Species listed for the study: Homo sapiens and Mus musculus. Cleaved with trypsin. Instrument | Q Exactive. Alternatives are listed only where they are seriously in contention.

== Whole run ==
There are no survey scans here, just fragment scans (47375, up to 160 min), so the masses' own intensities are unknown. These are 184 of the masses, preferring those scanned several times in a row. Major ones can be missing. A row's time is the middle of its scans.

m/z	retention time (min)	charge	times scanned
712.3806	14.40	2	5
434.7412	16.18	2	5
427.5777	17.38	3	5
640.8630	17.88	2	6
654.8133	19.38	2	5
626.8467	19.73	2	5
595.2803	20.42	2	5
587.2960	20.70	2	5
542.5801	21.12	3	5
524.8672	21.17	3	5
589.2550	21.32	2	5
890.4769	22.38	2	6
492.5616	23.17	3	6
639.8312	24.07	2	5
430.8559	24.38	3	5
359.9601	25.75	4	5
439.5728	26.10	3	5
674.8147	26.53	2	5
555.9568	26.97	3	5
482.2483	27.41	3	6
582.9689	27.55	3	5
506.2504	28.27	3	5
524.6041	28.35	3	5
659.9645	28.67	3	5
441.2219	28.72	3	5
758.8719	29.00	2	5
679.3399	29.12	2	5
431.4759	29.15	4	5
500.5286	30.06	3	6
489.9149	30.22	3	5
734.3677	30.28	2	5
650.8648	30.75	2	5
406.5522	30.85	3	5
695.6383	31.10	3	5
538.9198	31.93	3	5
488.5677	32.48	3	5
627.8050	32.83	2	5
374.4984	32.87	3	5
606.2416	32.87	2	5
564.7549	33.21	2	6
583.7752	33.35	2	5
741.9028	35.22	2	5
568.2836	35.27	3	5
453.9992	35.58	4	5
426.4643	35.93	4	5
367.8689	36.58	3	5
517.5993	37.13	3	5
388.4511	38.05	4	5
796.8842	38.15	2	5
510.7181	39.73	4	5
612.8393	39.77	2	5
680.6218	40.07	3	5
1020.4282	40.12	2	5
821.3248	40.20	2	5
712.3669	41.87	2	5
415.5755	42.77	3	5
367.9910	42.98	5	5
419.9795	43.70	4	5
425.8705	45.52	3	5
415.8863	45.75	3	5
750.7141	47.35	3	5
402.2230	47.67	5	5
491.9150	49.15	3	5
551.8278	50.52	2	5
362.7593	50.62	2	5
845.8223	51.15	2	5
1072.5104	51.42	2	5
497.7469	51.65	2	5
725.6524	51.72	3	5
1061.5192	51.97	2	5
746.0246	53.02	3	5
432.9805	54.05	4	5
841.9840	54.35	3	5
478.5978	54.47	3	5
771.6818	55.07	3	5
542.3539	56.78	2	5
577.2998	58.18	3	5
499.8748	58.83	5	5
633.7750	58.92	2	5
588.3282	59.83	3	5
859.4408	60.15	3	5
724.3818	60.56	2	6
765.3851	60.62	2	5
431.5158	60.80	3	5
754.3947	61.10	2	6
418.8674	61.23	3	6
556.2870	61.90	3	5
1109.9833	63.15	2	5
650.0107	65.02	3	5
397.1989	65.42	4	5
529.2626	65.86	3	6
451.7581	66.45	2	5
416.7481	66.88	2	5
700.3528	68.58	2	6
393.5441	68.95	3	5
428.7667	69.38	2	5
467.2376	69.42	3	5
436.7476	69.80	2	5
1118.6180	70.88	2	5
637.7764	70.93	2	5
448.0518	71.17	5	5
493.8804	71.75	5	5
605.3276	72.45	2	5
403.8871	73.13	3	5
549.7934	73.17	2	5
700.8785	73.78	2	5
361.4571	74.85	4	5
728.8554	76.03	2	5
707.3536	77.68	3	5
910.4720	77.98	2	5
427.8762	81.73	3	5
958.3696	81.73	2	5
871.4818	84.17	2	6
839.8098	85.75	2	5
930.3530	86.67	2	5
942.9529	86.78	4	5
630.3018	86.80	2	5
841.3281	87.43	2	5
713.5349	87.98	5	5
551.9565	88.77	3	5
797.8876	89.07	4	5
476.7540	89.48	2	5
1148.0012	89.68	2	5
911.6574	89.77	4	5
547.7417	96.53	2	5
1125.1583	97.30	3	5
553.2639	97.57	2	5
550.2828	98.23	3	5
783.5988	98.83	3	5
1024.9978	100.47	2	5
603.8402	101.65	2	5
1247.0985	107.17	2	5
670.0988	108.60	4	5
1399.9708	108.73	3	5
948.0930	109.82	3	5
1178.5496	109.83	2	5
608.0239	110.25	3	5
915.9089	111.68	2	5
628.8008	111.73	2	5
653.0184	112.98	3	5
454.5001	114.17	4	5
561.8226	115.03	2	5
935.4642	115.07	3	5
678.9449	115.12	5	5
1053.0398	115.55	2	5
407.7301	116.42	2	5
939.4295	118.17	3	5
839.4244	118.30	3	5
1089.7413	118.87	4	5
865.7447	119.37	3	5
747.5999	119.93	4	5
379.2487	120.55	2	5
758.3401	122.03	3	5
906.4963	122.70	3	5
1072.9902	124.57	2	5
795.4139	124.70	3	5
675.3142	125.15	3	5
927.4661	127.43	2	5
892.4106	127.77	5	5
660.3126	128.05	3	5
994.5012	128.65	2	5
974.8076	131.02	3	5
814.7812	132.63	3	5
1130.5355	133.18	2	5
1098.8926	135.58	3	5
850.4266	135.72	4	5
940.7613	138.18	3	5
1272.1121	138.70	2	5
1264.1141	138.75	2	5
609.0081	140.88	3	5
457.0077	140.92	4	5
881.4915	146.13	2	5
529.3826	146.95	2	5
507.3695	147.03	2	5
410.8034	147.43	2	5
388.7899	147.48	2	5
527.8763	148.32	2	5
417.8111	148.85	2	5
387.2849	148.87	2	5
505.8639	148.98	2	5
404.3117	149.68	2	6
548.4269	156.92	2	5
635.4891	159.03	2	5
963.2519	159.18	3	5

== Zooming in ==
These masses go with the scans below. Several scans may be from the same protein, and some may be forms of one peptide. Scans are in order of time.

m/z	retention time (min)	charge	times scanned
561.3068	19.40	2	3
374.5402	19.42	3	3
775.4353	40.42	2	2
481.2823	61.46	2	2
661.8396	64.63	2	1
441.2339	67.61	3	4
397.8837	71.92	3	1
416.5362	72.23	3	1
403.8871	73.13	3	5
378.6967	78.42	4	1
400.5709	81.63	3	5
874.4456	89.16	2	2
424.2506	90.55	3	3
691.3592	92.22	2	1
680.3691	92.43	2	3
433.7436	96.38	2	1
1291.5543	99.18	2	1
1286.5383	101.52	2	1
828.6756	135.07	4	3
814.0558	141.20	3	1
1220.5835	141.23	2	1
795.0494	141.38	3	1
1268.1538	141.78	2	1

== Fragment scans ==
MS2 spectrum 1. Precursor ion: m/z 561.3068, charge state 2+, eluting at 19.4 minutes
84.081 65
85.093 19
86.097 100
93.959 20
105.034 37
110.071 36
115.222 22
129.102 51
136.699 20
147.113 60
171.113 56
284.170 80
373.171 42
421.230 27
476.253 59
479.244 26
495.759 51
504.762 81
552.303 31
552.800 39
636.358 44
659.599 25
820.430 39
Annotated peaks: 147.113 y1 +K, 284.170 y2 +H, 421.230 y3 +H, 636.358 y5 +SK, 476.253 y8^2 +SDI, 504.762 y9^2 +G, 171.113 b2 +LG, 373.171 b4 +SD, 129.102 y1-18, 495.759 y9-18^2, 820.430 b8-18, 479.244 b9-18^2, 552.303 precursor-18^2, 84.081 imm(K-17), 86.097 imm(L/I), 110.071 imm(H), 552.800 precursor-18^2+i
Sequences that fit:
1. LGSDISKHHK (confident, 99%)

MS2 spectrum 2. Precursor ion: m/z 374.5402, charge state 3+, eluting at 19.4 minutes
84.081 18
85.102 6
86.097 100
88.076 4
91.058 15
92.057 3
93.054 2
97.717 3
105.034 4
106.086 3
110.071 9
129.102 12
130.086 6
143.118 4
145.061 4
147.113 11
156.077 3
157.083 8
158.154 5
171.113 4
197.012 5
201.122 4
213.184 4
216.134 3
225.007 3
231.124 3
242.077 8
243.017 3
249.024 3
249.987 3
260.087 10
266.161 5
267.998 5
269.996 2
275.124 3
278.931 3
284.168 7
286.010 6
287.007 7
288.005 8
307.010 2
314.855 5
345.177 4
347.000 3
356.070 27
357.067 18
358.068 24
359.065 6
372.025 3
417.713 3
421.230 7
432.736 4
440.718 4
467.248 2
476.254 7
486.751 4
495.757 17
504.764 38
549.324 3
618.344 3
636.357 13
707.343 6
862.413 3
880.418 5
Same neutral mass as scan 1, in a different charge state and at about the same time. The peaks in common include that scan's b2, y1, y2, y3, y5, y8^2 and y9^2.
Annotated peaks: 147.113 y1 +K, 284.168 y2 +H, 421.230 y3 +H, 549.324 y4 +K, 636.357 y5 +S, 432.736 y7^2 +DI, 476.254 y8^2 +S, 504.764 y9^2 +G, 171.113 b2 +LG, 129.102 y1-18, 130.086 y1-17, 266.161 y2-18, 618.344 y5-18, 467.248 y8-18^2, 495.757 y9-18^2, 143.118 a2, 145.061 internal-GS, 201.122 internal-IS, 216.134 internal-SK, 242.077 internal-GSD-18, 260.087 internal-GSD, 275.124 internal-HH, 84.081 imm(K-17), 86.097 imm(L/I), 110.071 imm(H)
Sequences that fit:
1. LGSDISKHHK (confident, 99%)

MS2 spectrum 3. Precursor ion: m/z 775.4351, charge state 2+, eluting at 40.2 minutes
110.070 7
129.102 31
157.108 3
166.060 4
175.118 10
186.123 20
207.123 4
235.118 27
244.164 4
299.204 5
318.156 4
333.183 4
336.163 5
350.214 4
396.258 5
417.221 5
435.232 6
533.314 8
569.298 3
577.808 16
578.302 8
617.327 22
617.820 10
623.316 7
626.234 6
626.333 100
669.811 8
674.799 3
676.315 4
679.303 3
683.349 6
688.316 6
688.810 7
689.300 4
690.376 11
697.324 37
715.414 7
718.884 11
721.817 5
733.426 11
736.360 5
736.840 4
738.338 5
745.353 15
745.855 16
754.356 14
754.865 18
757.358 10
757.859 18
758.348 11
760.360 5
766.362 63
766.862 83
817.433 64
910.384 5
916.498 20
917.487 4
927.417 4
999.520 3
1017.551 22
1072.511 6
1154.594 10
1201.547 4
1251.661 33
Annotated peaks: 175.118 y1 +R, 333.183 y3 +TG, 817.433 y7, 916.498 y8 +V, 1017.551 y9 +T, 1154.594 y10 +H, 577.808 y10^2, 1251.661 y11 +P, 626.333 y11^2, 690.376 y12^2 +K, 718.884 y13^2 +G, 299.204 b3 +IGK, 396.258 b4 +P, 533.314 b5 +H, 733.426 b7 +TV, 157.108 y1-18, 999.520 y9-18, 569.298 y10-17^2, 617.327 y11-18^2, 617.820 y11-17^2, 715.414 b7-18, 186.123 internal-GK, 207.123 internal-PH-28, 235.118 internal-PH, 318.156 internal-PHT-18, 336.163 internal-PHT, 435.232 internal-PHTV, 110.070 imm(H)
Sequences that fit:
1. IGKPHTVPC(cam)KVTGR (confident, 99%)

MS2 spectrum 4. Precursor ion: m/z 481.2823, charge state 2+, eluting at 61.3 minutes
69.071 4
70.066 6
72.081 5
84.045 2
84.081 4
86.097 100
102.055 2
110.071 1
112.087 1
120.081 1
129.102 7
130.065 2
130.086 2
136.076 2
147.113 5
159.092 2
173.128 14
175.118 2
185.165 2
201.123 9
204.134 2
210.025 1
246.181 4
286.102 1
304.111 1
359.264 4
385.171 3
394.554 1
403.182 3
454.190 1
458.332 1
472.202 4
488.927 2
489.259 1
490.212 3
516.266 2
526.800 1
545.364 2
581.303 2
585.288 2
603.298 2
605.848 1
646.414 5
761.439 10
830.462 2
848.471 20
Annotated peaks: 147.113 y1 +K, 359.264 y3 +VL, 646.414 y6 +SLS, 761.439 y7 +D, 201.123 b2 +SI, 403.182 b4 +DS, 516.266 b5 +L, 603.298 b6 +S, 129.102 y1-18, 130.086 y1-17, 385.171 b4-18, 585.288 b6-18, 173.128 a2, 72.081 imm(V), 84.081 imm(K-17), 86.097 imm(L/I)
Sequences that fit:
1. SIDSLSVLK (likely, 80%)
2. ISDSLSVLK (unlikely, 15%)

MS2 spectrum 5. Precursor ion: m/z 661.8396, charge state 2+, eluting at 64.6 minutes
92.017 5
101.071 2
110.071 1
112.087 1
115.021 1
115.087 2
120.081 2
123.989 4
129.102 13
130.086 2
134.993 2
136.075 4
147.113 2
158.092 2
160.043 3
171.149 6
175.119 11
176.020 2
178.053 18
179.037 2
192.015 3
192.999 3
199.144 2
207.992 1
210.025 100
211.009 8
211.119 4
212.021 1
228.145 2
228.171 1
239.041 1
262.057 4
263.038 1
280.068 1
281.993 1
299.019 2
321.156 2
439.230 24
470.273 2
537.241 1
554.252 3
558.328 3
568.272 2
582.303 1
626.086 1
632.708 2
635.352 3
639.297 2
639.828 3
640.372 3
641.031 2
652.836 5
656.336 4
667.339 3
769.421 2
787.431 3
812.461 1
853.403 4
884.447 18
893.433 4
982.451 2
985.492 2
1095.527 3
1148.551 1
Annotated peaks: 175.119 y1 +R, 439.230 y3 +TY, 554.252 y4 +N(deam), 667.339 y5 +I, 853.403 y7 +GE, 982.451 y8 +E, 1095.527 y9 +L, 228.145 b2 +AR, 470.273 b4 +LE, 656.336 b6 +GE, 769.421 b7 +I, 884.447 b8 +N(deam), 985.492 b9 +T, 1148.551 b10 +Y, 158.092 y1-17, 321.156 y2-17, 211.119 b2-17, 652.836 precursor-18^2, 112.087 imm(R-17), 136.075 imm(Y)
Sequences that fit:
1. ARLEGEIN(deam)TYR (confident, 99%)

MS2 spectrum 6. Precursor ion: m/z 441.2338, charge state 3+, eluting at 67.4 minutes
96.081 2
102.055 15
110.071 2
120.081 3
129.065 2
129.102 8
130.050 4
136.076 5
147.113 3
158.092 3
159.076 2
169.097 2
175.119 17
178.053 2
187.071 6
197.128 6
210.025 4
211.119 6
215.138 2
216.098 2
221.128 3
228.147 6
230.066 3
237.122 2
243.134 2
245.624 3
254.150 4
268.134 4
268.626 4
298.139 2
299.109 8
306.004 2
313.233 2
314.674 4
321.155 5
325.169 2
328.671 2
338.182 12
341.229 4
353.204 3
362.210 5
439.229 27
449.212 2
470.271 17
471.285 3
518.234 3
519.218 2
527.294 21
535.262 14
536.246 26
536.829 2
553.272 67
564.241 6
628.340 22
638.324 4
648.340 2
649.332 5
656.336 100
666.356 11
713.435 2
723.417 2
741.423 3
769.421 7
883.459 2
Against scan 5, the neutral mass is about 0.99 Da lighter. Shared peaks include scan 5's b2, b4, b6, b7, y1 and y3. Moved by the same mass: scan 5's b8 to 883.459, y4 to 553.272, y5 to 666.356.
Annotated peaks: 175.119 y1 +R, 338.182 y2 +Y, 439.229 y3 +T, 553.272 y4 +N, 666.356 y5 +I, 228.147 b2 +AR, 341.229 b3 +L, 470.271 b4 +E, 527.294 b5 +G, 656.336 b6 +E, 328.671 b6^2, 769.421 b7 +I, 883.459 b8 +N, 158.092 y1-17, 321.155 y2-17, 535.262 y4-18, 536.246 y4-17, 268.134 y4-18^2, 268.626 y4-17^2, 648.340 y5-18, 649.332 y5-17, 325.169 y5-17^2, 211.119 b2-17, 638.324 b6-18, 313.233 a3, 628.340 a6, 741.423 a7, 159.076 internal-EG-28, 187.071 internal-EG, 215.138 internal-LE-28, 216.098 internal-NT, 243.134 internal-LE, 102.055 imm(E), 136.076 imm(Y)
Sequences that fit:
1. ARLEGEINTYR (confident, 99%)

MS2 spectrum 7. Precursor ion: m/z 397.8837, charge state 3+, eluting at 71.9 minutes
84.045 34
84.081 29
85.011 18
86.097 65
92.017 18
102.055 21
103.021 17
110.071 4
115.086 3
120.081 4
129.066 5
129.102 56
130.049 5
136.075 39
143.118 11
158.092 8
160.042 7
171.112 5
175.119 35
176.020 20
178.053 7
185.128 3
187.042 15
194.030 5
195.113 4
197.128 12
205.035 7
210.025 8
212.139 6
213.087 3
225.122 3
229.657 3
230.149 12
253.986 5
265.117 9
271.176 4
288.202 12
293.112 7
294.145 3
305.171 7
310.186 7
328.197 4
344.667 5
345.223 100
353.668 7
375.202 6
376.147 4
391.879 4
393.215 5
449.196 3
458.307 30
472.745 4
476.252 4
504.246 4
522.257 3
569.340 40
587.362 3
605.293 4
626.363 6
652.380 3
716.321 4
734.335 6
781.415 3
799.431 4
Annotated peaks: 175.119 y1 +R, 288.202 y2 +L, 345.223 y3 +G, 458.307 y4 +L, 229.657 y4^2, 569.340 y5 +E(-h2o), 799.431 y7 +ET, 230.149 b2 +TK, 393.215 b3 +Y, 522.257 b4 +E, 734.335 b6 +TE(-h2o), 158.092 y1-17, 271.176 y2-17, 328.197 y3-17, 652.380 y6-18, 781.415 y7-18, 472.745 y8-18^2, 212.139 b2-18, 375.202 b3-18, 504.246 b4-18, 605.293 b5-18, 716.321 b6-18, 391.879 precursor-18^3, 143.118 internal-LG-28, 171.112 internal-LG, 197.128 internal-E(-h2o)L-28, 213.087 internal-TE(-h2o), 225.122 internal-E(-h2o)L, 265.117 internal-YE-28, 293.112 internal-YE, 84.045 imm(E-18), 84.081 imm(K-17), 86.097 imm(L/I), 102.055 imm(E), 136.075 imm(Y)
Sequences that fit:
1. TKYETE(-h2o)LGLR (likely, 75%)
2. TKYET(-h2o)ELGLR (unlikely, 10%)

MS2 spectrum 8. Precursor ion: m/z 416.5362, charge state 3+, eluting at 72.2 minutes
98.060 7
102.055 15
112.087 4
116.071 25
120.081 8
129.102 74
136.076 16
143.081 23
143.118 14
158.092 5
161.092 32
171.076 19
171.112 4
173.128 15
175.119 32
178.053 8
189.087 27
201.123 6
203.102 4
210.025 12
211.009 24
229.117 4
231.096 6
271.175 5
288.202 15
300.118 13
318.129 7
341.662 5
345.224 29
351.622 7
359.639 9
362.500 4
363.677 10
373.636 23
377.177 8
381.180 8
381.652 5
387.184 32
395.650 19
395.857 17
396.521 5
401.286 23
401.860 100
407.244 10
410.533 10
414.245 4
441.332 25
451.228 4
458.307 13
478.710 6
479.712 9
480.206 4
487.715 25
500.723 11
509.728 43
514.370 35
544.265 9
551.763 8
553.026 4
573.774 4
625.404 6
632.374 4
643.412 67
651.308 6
Annotated peaks: 175.119 y1 +R, 288.202 y2 +L, 345.224 y3 +G, 458.307 y4 +L, 363.677 y6^2 +TE(ca), 509.728 y8^2 +YE, 573.774 y9^2 +K, 395.650 b6^2, 158.092 y1-17, 271.175 y2-17, 500.723 y8-18^2, 410.533 precursor-18^3, 102.055 imm(E), 112.087 imm(R-17), 136.076 imm(Y)
Sequences that fit:
1. TKYETELGLR + a calcium ion in place of two protons (+37.947 Da) (site open) (probable, 90%)

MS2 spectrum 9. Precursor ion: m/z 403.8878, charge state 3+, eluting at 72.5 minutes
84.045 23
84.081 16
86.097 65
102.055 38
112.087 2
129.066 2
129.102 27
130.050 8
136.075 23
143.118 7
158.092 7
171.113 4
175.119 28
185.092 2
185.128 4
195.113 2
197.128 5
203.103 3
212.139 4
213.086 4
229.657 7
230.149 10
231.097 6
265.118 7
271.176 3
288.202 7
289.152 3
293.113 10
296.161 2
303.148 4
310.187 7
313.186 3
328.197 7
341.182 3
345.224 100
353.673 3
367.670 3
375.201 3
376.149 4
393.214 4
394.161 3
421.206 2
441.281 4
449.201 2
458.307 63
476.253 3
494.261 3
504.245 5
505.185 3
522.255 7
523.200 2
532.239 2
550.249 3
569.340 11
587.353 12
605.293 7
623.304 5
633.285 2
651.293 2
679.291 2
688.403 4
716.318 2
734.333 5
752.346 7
Against scan 8, the neutral mass is about 37.95 Da lighter. Shared peaks include scan 8's y1, y2, y3 and y4.
Annotated peaks: 175.119 y1 +R, 288.202 y2 +L, 345.224 y3 +G, 458.307 y4 +L, 229.657 y4^2, 587.353 y5 +E, 688.403 y6 +T, 230.149 b2 +TK, 393.214 b3 +Y, 522.255 b4 +E, 623.304 b5 +T, 752.346 b6 +E, 158.092 y1-17, 271.176 y2-17, 328.197 y3-17, 441.281 y4-17, 569.340 y5-18, 212.139 b2-18, 375.201 b3-18, 504.245 b4-18, 605.293 b5-18, 303.148 b5-18^2, 734.333 b6-18, 367.670 b6-18^2, 494.261 a4, 143.118 internal-LG-28, 171.113 internal-LG, 203.103 internal-ET-28, 213.086 internal-ET-18, 231.097 internal-ET, 265.118 internal-YE-28, 293.113 internal-YE, 376.149 internal-YET-18, 394.161 internal-YET, 421.206 internal-KYE, 523.200 internal-YETE, 84.045 imm(E-18), 84.081 imm(K-17), 86.097 imm(L/I), 102.055 imm(E), 112.087 imm(R-17), 136.075 imm(Y)
Sequences that fit:
1. TKYETELGLR (confident, 98%)

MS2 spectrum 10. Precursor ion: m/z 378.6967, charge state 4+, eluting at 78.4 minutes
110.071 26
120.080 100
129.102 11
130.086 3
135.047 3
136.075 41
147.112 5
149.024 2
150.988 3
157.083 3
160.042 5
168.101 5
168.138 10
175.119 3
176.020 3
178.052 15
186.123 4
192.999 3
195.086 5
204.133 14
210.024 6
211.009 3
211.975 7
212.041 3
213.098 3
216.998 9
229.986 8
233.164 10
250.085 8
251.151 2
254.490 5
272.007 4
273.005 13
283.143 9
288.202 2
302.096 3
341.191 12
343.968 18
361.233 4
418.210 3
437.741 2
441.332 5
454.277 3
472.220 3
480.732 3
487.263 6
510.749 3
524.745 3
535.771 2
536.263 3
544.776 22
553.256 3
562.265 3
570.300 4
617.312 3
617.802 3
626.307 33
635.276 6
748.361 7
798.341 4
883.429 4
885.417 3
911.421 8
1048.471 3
Annotated peaks: 147.112 y1 +K, 204.133 y2 +G, 341.191 y3 +H, 454.277 y4 +L, 487.263 y8^2, 544.776 y9^2 +D, 626.307 y10^2 +Y, 129.102 y1-18, 130.086 y1-17, 186.123 y2-18, 535.771 y9-18^2, 536.263 y9-17^2, 233.164 a2, 195.086 internal-HG, 251.151 internal-LH, 110.071 imm(H), 120.080 imm(F), 136.075 imm(Y)
Sequences that fit:
1. IFYDRAEYLHGK (confident, 99%)

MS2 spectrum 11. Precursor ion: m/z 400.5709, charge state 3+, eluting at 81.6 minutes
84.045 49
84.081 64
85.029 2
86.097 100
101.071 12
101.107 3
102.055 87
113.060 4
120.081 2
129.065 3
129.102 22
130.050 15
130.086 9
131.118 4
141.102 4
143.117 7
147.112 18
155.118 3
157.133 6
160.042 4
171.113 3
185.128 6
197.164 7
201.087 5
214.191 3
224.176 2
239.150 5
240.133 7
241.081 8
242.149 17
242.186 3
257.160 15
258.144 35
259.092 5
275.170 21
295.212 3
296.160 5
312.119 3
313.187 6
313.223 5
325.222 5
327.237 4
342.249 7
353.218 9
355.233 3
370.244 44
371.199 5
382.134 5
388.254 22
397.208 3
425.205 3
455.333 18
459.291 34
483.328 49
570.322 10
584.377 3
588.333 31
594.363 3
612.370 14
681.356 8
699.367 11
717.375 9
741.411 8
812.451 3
Annotated peaks: 147.112 y1 +K, 275.170 y2 +Q, 388.254 y3 +L, 459.291 y4 +A, 588.333 y5 +E, 717.375 y6 +E, 242.186 b2 +KL, 313.223 b3 +A, 370.244 b4 +G, 483.328 b5 +L, 612.370 b6 +E, 741.411 b7 +E, 812.451 b8 +A, 129.102 y1-18, 130.086 y1-17, 257.160 y2-18, 258.144 y2-17, 570.322 y5-18, 699.367 y6-18, 224.176 b2-18, 295.212 b3-18, 353.218 b4-17, 594.363 b6-18, 101.107 a1, 214.191 a2, 342.249 a4, 455.333 a5, 584.377 a6, 129.065 internal-AG, 143.117 internal-GL-28, 157.133 internal-LA-28, 171.113 internal-GL, 185.128 internal-LA, 201.087 internal-EA, 241.081 internal-EE-18, 242.149 internal-LQ, 259.092 internal-EE, 313.187 internal-ALQ, 355.233 internal-LAGL, 84.045 imm(E-18), 84.081 imm(K-17), 86.097 imm(L/I), 101.071 imm(Q), 102.055 imm(E)
Sequences that fit:
1. KLAGLEEALQK (confident, 99%)

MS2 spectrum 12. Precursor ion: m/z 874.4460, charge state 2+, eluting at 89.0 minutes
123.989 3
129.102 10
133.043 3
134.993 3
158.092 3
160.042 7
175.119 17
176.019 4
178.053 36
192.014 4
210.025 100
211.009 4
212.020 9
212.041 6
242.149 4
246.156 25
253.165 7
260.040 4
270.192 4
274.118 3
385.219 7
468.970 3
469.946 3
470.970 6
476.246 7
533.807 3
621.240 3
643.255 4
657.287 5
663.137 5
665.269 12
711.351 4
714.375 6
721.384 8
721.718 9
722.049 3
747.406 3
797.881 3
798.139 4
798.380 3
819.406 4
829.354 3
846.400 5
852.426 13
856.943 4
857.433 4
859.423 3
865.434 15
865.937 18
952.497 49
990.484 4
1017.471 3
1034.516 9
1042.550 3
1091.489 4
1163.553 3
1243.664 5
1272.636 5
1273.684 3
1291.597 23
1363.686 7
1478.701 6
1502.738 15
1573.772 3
Annotated peaks: 175.119 y1 +R, 246.156 y2 +A, 476.246 y4 +TE, 1034.516 y9, 1163.553 y10 +E, 1363.686 y12 +SL, 1478.701 y13 +D, 270.192 b2 +LR, 385.219 b3 +D, 714.375 b6 +SLE, 1042.550 b9 +NTL, 1272.636 b11 +TE, 1502.738 b13 +TE, 1573.772 b14 +A, 158.092 y1-17, 1017.471 y9-17, 253.165 b2-17, 865.434 precursor-18^2, 865.937 precursor-17^2
Sequences that fit:
1. LRDSLENTLTETEAR (confident, 99%)

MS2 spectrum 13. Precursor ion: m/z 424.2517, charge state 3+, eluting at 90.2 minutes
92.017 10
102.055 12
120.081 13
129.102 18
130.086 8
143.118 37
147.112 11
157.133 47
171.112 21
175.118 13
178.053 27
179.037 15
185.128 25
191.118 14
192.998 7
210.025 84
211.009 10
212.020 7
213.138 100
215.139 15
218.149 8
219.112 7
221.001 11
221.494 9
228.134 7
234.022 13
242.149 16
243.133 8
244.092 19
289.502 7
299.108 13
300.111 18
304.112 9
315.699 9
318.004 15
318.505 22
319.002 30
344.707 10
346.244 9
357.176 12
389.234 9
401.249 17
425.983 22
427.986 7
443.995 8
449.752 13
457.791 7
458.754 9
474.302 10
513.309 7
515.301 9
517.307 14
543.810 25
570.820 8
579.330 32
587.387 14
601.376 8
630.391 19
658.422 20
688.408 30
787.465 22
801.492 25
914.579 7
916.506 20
Annotated peaks: 147.112 y1 +K, 218.149 y2 +A, 346.244 y3 +K, 474.302 y4 +Q, 587.387 y5 +L, 658.422 y6 +A, 787.465 y7 +E, 916.506 y8 +E, 458.754 y8^2, 515.301 y9^2 +L, 543.810 y10^2 +G, 579.330 y11^2 +A, 185.128 b2 +LA, 242.149 b3 +G, 129.102 y1-18, 130.086 y1-17, 449.752 y8-18^2, 570.820 y11-17^2, 157.133 a2, 102.055 imm(E)
Sequences that fit:
1. LAGLEEALQKAK (probable, 90%)

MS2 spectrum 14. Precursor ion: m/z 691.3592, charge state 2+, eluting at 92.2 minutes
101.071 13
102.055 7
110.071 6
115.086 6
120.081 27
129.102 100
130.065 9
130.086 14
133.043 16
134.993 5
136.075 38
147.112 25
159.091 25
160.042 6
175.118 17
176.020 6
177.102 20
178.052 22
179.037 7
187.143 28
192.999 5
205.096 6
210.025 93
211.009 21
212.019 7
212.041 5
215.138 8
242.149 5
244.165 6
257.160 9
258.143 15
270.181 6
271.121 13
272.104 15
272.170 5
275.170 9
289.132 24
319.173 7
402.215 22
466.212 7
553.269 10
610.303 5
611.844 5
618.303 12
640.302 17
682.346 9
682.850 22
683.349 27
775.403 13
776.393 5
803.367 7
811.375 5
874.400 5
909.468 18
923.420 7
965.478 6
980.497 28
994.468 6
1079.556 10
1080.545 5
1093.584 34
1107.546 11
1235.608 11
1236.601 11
Compared with scan 11, the neutral mass is about 182.01 Da heavier. The peaks in common include scan 11's y1 and y2. Shifted by that mass: scan 11's b7 to 923.420 (b8 here), b8 to 994.468 (b9 here).
Annotated peaks: 147.112 y1 +K, 275.170 y2 +Q, 909.468 y8, 980.497 y9 +A, 1093.584 y10 +L, 289.132 b2 +C(cam)K, 402.215 b3 +L, 923.420 b8, 994.468 b9 +A, 1107.546 b10 +L, 1235.608 b11 +Q, 618.303 b11^2, 129.102 y1-18, 130.086 y1-17, 257.160 y2-18, 258.143 y2-17, 271.121 b2-18, 272.104 b2-17, 133.043 a1, 1079.556 a10, 682.346 precursor-18^2, 682.850 precursor-17^2, 242.149 internal-LAG, 101.071 imm(Q), 102.055 imm(E), 683.349 precursor-17^2+i, 1236.601 b11+i
Sequences that fit:
1. C(cam)KLAGLEEALQK and a sodium ion in place of a proton (+21.982 Da), position not fixed by the fragments (probable, 90%)

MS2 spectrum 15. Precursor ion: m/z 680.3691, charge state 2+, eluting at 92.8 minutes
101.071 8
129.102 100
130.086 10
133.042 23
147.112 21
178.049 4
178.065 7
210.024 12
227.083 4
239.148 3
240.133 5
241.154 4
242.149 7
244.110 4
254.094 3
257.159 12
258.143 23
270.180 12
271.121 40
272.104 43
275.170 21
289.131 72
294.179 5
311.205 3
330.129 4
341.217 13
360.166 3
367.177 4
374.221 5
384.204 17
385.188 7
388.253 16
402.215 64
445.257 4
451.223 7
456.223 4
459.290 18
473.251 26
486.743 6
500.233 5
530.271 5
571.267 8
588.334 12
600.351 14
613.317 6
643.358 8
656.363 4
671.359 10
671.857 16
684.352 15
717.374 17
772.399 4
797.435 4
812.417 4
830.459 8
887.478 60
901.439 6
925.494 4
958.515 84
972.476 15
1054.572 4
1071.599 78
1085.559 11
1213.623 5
Relative to scan 14, this peptide measures about 21.98 Da lighter. Shared peaks include that scan's b2, b3, y1 and y2. Shifted by that mass: scan 14's b8 to 901.439, b9 to 972.476, b10 to 1085.559, b11 to 1213.623, y8 to 887.478.
Annotated peaks: 147.112 y1 +K, 275.170 y2 +Q, 388.253 y3 +L, 459.290 y4 +A, 588.334 y5 +E, 717.374 y6 +E, 830.459 y7 +L, 887.478 y8 +G, 958.515 y9 +A, 1071.599 y10 +L, 600.351 y11^2 +K, 289.131 b2 +C(cam)K, 402.215 b3 +L, 473.251 b4 +A, 530.271 b5 +G, 643.358 b6 +L, 772.399 b7 +E, 901.439 b8 +E, 451.223 b8^2, 972.476 b9 +A, 486.743 b9^2, 1085.559 b10 +L, 1213.623 b11 +Q, 129.102 y1-18, 130.086 y1-17, 257.159 y2-18, 258.143 y2-17, 1054.572 y10-17, 271.121 b2-18, 272.104 b2-17, 384.204 b3-18, 385.188 b3-17, 456.223 b4-17, 133.042 a1, 374.221 a3, 445.257 a4, 671.359 precursor-18^2, 671.857 precursor-17^2, 242.149 internal-LQ, 330.129 internal-EEA, 101.071 imm(Q)
Sequences that fit:
1. C(cam)KLAGLEEALQK (confident, 99%)

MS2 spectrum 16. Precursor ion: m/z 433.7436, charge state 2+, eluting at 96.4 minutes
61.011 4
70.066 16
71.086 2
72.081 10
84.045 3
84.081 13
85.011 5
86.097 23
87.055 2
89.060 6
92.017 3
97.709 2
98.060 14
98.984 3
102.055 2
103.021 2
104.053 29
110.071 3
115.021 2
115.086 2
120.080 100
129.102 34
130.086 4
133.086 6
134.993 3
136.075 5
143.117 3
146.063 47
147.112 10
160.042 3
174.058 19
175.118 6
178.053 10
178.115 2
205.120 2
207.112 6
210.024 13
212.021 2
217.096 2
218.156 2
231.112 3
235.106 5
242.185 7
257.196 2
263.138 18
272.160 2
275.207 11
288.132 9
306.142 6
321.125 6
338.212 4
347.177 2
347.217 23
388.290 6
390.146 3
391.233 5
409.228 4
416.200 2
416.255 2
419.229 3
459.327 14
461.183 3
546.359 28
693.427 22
Annotated peaks: 147.112 y1 +K, 275.207 y2 +K, 388.290 y3 +L, 459.327 y4 +A, 546.359 y5 +S, 693.427 y6 +F, 347.217 y6^2, 174.058 b1 +(ac)-M, 321.125 b2 +F, 129.102 y1-18, 130.086 y1-17, 257.196 y2-18, 338.212 y6-18^2, 390.146 b3-18, 461.183 b4-18, 146.063 a1, 207.112 internal-FS-28, 217.096 internal-FS-18, 235.106 internal-FS, 242.185 internal-LK, 272.160 internal-SAL, 288.132 internal-FSA-18, 306.142 internal-FSA, 419.229 internal-FSAL, 84.081 imm(K-17), 86.097 imm(L/I), 104.053 imm(M), 120.080 imm(F)
Sequences that fit:
1. (ac)-MFSALKK (confident, 99%)

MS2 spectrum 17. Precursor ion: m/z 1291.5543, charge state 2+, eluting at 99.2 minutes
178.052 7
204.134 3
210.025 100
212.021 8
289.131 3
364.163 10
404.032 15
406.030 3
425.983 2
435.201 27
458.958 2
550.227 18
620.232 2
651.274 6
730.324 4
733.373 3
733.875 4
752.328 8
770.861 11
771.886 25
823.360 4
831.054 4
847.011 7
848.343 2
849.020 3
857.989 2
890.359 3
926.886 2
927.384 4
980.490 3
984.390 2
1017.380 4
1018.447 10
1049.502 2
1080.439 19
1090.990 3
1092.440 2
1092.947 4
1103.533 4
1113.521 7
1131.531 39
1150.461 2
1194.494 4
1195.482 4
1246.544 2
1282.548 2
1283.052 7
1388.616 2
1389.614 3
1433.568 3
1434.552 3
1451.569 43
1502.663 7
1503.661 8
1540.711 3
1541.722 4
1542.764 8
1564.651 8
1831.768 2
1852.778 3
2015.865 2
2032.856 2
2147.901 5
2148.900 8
Annotated peaks: 204.134 y2 +GK, 364.163 y3 +C(cam), 435.201 y4 +A, 550.227 y5 +N(deam), 651.274 y6 +T, 752.328 y7 +T, 823.360 y8 +A, 1080.439 y10 +PC(cam), 1194.494 y11 +N, 1451.569 y13 +PC(cam), 1564.651 y14 +L, 1852.778 y16 +C(cam)K, 926.886 y16^2, 1092.440 y19^2 +SED, 730.324 b7, 890.359 b8 +C(cam), 1018.447 b9 +K, 1131.531 b10 +L, 1388.616 b12 +PC(cam), 1502.663 b13 +N, 2032.856 b18, 2147.901 b19 +N(deam), 1433.568 y13-18, 1434.552 y13-17, 1113.521 b10-18, 1103.533 a10, 1282.548 precursor-18^2, 289.131 internal-C(cam)K, 927.384 y16^2+i, 1092.947 y19^2+i, 1389.614 b12+i, 1503.661 b13+i, 2148.900 b19+i
Sequences that fit:
1. GLLDSEDC(cam)KLPC(cam)NPC(cam)ATTN(deam)AC(cam)GK (confident, 99%)

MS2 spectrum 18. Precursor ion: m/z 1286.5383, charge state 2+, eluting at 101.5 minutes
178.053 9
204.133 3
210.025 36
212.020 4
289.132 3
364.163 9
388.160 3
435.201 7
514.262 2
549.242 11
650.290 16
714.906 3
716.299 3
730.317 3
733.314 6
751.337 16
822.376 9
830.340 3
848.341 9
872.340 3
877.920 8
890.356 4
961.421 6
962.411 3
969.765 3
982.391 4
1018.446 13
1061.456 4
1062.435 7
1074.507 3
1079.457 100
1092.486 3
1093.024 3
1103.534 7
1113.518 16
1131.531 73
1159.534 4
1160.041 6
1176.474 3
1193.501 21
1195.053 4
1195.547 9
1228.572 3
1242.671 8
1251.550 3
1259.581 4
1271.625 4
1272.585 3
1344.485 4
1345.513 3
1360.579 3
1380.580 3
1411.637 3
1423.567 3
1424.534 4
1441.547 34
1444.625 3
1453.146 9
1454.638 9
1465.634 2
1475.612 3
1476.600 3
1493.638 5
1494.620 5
Compared with scan 17, the neutral mass is about 10.03 Da lighter. Recurring here: that scan's b7, b8, b9, b10, y2, y3 and y4. Shifted by that mass: scan 17's y13 to 1441.547.
Annotated peaks: 204.133 y2 +GK, 364.163 y3 +C(cam), 435.201 y4 +A, 549.242 y5 +N, 650.290 y6 +T, 751.337 y7 +T, 822.376 y8 +A, 1079.457 y10 +PC(cam), 1193.501 y11 +N, 1344.485 y12 +C(triox), 1441.547 y13 +P, 730.317 b7, 890.356 b8 +C(cam), 1018.446 b9 +K, 1131.531 b10 +L, 1228.572 b11 +P, 1061.456 y10-18, 1062.435 y10-17, 1176.474 y11-17, 1424.534 y13-17, 872.340 b8-18, 1113.518 b10-18, 1475.612 b13-18, 1476.600 b13-17, 1103.534 a10, 289.132 internal-C(cam)K
Sequences that fit:
1. GLLDSEDC(cam)KLPC(triox)NPC(cam)ATTNAC(cam)GK (probable, 90%)

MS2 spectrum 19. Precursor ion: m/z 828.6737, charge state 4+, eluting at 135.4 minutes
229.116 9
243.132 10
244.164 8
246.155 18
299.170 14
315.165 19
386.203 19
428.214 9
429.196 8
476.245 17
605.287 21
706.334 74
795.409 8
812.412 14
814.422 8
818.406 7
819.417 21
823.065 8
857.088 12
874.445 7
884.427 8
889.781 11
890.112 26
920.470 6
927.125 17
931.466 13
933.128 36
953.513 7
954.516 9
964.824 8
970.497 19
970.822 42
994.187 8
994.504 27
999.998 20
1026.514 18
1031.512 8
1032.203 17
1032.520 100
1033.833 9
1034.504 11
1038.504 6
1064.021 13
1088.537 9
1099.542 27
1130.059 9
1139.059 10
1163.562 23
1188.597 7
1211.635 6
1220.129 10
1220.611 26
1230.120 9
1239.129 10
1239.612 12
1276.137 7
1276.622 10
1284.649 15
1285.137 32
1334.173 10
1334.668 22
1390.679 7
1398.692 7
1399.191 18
Annotated peaks: 246.155 y2 +AR, 476.245 y4 +SE(me), 605.287 y5 +E, 706.334 y6 +T, 819.417 y7 +L, 920.470 y8 +T, 1034.504 y9 +N, 1163.562 y10 +E, 1276.622 y11 +L, 874.445 y15^2, 315.165 b3 +TVN
Sequences that fit:
1. TVNTLEIELQAQHSLRDSLENTLTESE(me)AR (unlikely, 35%)

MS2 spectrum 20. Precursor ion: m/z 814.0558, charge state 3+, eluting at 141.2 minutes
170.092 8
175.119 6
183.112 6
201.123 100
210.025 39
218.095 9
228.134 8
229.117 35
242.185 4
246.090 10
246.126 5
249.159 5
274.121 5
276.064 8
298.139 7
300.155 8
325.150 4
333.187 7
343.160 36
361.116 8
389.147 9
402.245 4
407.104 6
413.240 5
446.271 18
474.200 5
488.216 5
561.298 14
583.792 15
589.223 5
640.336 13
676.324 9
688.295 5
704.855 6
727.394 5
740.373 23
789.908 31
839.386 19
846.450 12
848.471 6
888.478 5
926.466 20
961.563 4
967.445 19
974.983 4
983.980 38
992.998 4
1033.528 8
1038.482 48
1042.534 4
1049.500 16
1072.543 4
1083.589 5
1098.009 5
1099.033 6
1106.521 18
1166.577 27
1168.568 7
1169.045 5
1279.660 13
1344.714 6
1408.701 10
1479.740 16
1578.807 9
Annotated peaks: 175.119 y1 +R, 333.187 y3 +AS, 446.271 y4 +I, 561.298 y5 +D, 676.324 y6 +D, 839.386 y7 +Y, 967.445 y8 +Q, 1038.482 y9 +A, 1166.577 y10 +K, 583.792 y10^2, 1279.660 y11 +I, 640.336 y11^2, 1408.701 y12 +E, 704.855 y12^2, 1479.740 y13 +A, 740.373 y13^2, 1578.807 y14 +V, 789.908 y14^2, 846.450 y15^2 +I, 926.466 y16^2 +C(cam), 983.980 y17^2 +D, 1049.500 y18^2 +M, 1106.521 y19^2 +N, 229.117 b2 +DL, 343.160 b3 +N, 474.200 b4 +M, 589.223 b5 +D, 1098.009 y19-17^2, 325.150 b3-18, 201.123 a2, 218.095 internal-NM-28, 228.134 internal-LN, 242.185 internal-IK, 246.090 internal-NM, 246.126 internal-C(cam)I-28, 274.121 internal-C(cam)I, 276.064 internal-DC(cam), 300.155 internal-VAE, 361.116 internal-NMD, 389.147 internal-DC(cam)I, 407.104 internal-MDC(cam), 413.240 internal-IVAE, 488.216 internal-DC(cam)IV
Sequences that fit:
1. DLNMDC(cam)IVAEIKAQYDDIASR (confident, 99%)

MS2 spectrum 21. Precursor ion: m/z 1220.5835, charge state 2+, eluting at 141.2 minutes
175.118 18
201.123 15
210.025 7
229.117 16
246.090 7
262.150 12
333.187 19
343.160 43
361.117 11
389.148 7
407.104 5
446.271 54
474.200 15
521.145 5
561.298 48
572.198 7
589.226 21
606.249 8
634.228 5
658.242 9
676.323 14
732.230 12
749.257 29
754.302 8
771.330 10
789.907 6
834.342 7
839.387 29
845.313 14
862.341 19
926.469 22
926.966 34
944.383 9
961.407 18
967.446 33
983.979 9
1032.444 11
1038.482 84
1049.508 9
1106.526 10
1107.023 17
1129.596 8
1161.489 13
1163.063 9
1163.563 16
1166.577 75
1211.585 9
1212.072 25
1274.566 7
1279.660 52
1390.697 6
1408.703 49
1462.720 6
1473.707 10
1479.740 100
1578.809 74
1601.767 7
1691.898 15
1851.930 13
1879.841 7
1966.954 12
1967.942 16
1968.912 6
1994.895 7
The same neutral mass as scan 20, at another charge and at about the same time. The peaks in common include scan 20's y11, y12, y13, y14, y14^2, y16^2, y17^2 and y19^2.
Annotated peaks: 175.118 y1 +R, 262.150 y2 +S, 333.187 y3 +A, 446.271 y4 +I, 561.298 y5 +D, 676.323 y6 +D, 839.387 y7 +Y, 967.446 y8 +Q, 1038.482 y9 +A, 1166.577 y10 +K, 1279.660 y11 +I, 1408.703 y12 +E, 1479.740 y13 +A, 1578.809 y14 +V, 789.907 y14^2, 1691.898 y15 +I, 1851.930 y16 +C(cam), 926.469 y16^2, 1966.954 y17 +D, 983.979 y17^2, 1106.526 y19^2 +NM, 1163.063 y20^2 +L, 229.117 b2 +DL, 343.160 b3 +N, 474.200 b4 +M, 589.226 b5 +D, 749.257 b6 +C(cam), 862.341 b7 +I, 961.407 b8 +V, 1032.444 b9 +A, 1161.489 b10 +E, 1274.566 b11 +I, 1473.707 b13 +KA, 1601.767 b14 +Q, 1879.841 b16 +YD, 1994.895 b17 +D, 1390.697 y12-18, 1462.720 y13-17, 572.198 b5-17, 732.230 b6-17, 845.313 b7-17, 944.383 b8-17, 201.123 a2, 834.342 a7, 1212.072 precursor-17^2, 246.090 internal-NM, 361.117 internal-NMD, 389.148 internal-DC(cam)I, 407.104 internal-MDC(cam), 521.145 internal-NMDC(cam), 926.966 y16^2+i, 1107.023 y19^2+i, 1163.563 y20^2+i, 1967.942 y17+i
Sequences that fit:
1. DLNMDC(cam)IVAEIKAQYDDIASR (confident, 99%)

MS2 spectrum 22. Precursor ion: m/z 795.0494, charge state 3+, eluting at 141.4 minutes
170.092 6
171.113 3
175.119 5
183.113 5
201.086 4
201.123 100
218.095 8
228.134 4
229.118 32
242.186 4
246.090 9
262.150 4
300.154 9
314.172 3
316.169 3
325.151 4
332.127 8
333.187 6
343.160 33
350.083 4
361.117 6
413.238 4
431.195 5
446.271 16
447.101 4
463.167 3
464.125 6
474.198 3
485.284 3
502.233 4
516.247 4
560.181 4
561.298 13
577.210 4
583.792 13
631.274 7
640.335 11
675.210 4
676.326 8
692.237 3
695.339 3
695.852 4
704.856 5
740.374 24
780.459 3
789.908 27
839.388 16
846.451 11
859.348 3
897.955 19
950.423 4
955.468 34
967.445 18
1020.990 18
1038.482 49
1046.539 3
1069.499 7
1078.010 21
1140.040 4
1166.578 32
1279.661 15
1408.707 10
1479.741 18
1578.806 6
Compared with scan 20, this peptide measures about 57.02 Da lighter. Recurring here: that scan's y11^2, y12, y12^2, y13, y13^2, y14, y14^2 and y15^2. Shifted by that mass, divided by the ion's charge: scan 20's y16^2 to 897.955, y17^2 to 955.468, y18^2 to 1020.990, y19^2 to 1078.010.
Annotated peaks: 175.119 y1 +R, 262.150 y2 +S, 333.187 y3 +A, 446.271 y4 +I, 561.298 y5 +D, 676.326 y6 +D, 839.388 y7 +Y, 967.445 y8 +Q, 1038.482 y9 +A, 1166.578 y10 +K, 583.792 y10^2, 1279.661 y11 +I, 640.335 y11^2, 1408.707 y12 +E, 704.856 y12^2, 1479.741 y13 +A, 740.374 y13^2, 1578.806 y14 +V, 789.908 y14^2, 846.451 y15^2 +I, 897.955 y16^2 +C, 955.468 y17^2 +D, 1020.990 y18^2 +M, 1078.010 y19^2 +N, 229.118 b2 +DL, 343.160 b3 +N, 474.198 b4 +M, 692.237 b6 +DC, 950.423 y8-17, 695.852 y12-18^2, 1069.499 y19-17^2, 325.151 b3-18, 675.210 b6-17, 201.123 a2, 171.113 internal-VA, 201.086 internal-AE, 218.095 internal-NM-28, 228.134 internal-LN, 242.186 internal-IK, 246.090 internal-NM, 300.154 internal-VAE, 314.172 internal-AEI, 316.169 internal-CIV, 332.127 internal-DCI, 350.083 internal-MDC, 361.117 internal-NMD, 413.238 internal-IVAE, 431.195 internal-DCIV, 463.167 internal-MDCI, 464.125 internal-NMDC
Sequences that fit:
1. DLNMDCIVAEIKAQYDDIASR (confident, 99%)

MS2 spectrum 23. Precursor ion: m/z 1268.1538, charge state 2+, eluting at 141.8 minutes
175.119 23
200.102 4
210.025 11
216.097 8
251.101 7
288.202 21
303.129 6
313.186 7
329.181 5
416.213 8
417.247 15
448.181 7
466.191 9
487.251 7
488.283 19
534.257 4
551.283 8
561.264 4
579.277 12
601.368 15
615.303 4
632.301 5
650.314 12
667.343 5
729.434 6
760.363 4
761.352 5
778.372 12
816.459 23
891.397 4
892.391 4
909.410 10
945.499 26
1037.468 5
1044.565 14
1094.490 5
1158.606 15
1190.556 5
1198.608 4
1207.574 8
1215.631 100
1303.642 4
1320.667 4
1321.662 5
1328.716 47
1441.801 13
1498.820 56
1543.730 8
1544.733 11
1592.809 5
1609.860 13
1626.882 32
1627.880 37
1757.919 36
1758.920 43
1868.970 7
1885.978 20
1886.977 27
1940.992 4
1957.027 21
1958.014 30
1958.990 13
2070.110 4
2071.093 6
Annotated peaks: 175.119 y1 +R, 288.202 y2 +I, 417.247 y3 +E, 488.283 y4 +A, 601.368 y5 +L, 729.434 y6 +Q, 816.459 y7 +S, 945.499 y8 +E, 1044.565 y9 +V, 1158.606 y10 +N, 1215.631 y11 +G, 1328.716 y12 +I, 1441.801 y13 +L, 1498.820 y14 +G, 1626.882 y15 +Q, 1757.919 y16 +M, 1885.978 y17 +Q, 1957.027 y18 +A, 2070.110 y19 +L, 251.101 b2 +YS, 466.191 b4 +SQ, 579.277 b5 +L, 650.314 b6 +A, 778.372 b7 +Q, 909.410 b8 +M, 1037.468 b9 +Q, 1094.490 b10 +G, 1207.574 b11 +L, 1320.667 b12 +I, 1198.608 y11-17, 1609.860 y15-17, 1868.970 y17-17, 448.181 b4-18, 561.264 b5-18, 632.301 b6-18, 760.363 b7-18, 761.352 b7-17, 891.397 b8-18, 892.391 b8-17, 1190.556 b11-17, 1303.642 b12-17, 551.283 a5, 200.102 internal-AQ, 216.097 internal-SQ, 303.129 internal-SSQ, 313.186 internal-QLA, 329.181 internal-SQL, 416.213 internal-SSQL, 1321.662 b12+i, 1627.880 y15+i, 1758.920 y16+i, 1886.977 y17+i
Sequences that fit:
1. YSSQLAQMQGLIGNVESQLAEIR (confident, 99%)

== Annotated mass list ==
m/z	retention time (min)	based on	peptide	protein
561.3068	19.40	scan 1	LGSDISKHHK	MOV10
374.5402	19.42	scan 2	LGSDISKHHK	MOV10
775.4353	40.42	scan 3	IGKPHTVPC(cam)KVTGR	RPS2
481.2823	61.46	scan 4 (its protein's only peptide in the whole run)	SIDSLSVLK (uncertain)	Spata13, if the peptide is right (rests on one peptide)
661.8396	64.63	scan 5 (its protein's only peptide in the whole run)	ARLEGEIN(deam)TYR	KRT32 of Homo sapiens (or a close relative), a contaminant (rests on one peptide)
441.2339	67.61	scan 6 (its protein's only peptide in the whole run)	ARLEGEINTYR	KRT32 of Homo sapiens (or a close relative), a contaminant (rests on one peptide)
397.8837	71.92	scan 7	TKYETE(-h2o)LGLR (site uncertain)	-
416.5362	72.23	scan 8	TKYETELGLR and a calcium ion in place of two protons (+37.947 Da), position not fixed by the fragments	-
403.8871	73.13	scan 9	TKYETELGLR	-
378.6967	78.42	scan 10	IFYDRAEYLHGK	MOV10
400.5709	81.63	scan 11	KLAGLEEALQK	-
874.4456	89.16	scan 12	LRDSLENTLTETEAR	-
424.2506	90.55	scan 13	LAGLEEALQKAK	-
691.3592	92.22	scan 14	C(cam)KLAGLEEALQK and a sodium ion in place of a proton (+21.982 Da), position not fixed by the fragments	-
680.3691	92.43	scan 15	C(cam)KLAGLEEALQK	-
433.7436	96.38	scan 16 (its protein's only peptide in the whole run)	(ac)-MFSALKK	RABL6 (rests on one peptide)
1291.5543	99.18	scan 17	GLLDSEDC(cam)KLPC(cam)NPC(cam)ATTN(deam)AC(cam)GK	-
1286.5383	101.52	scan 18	GLLDSEDC(cam)KLPC(triox)NPC(cam)ATTNAC(cam)GK	-
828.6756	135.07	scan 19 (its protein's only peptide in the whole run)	TVNTLEIELQAQHSLRDSLENTLTESE(me)AR (only a guess)	KRT32 of Homo sapiens (or a close relative), a contaminant, if the peptide is right (rests on one peptide)
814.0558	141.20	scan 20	DLNMDC(cam)IVAEIKAQYDDIASR	-
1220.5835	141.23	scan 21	DLNMDC(cam)IVAEIKAQYDDIASR	-
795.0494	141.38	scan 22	DLNMDCIVAEIKAQYDDIASR	-
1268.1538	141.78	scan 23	YSSQLAQMQGLIGNVESQLAEIR	-

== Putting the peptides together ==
- Scans 1, 2 and 10: 2 peptides of Helicase MOV-10 (MOV10, Q9HCE1, Homo sapiens). These scans cover residues 95-104 and 110-121 of its 1003 residues.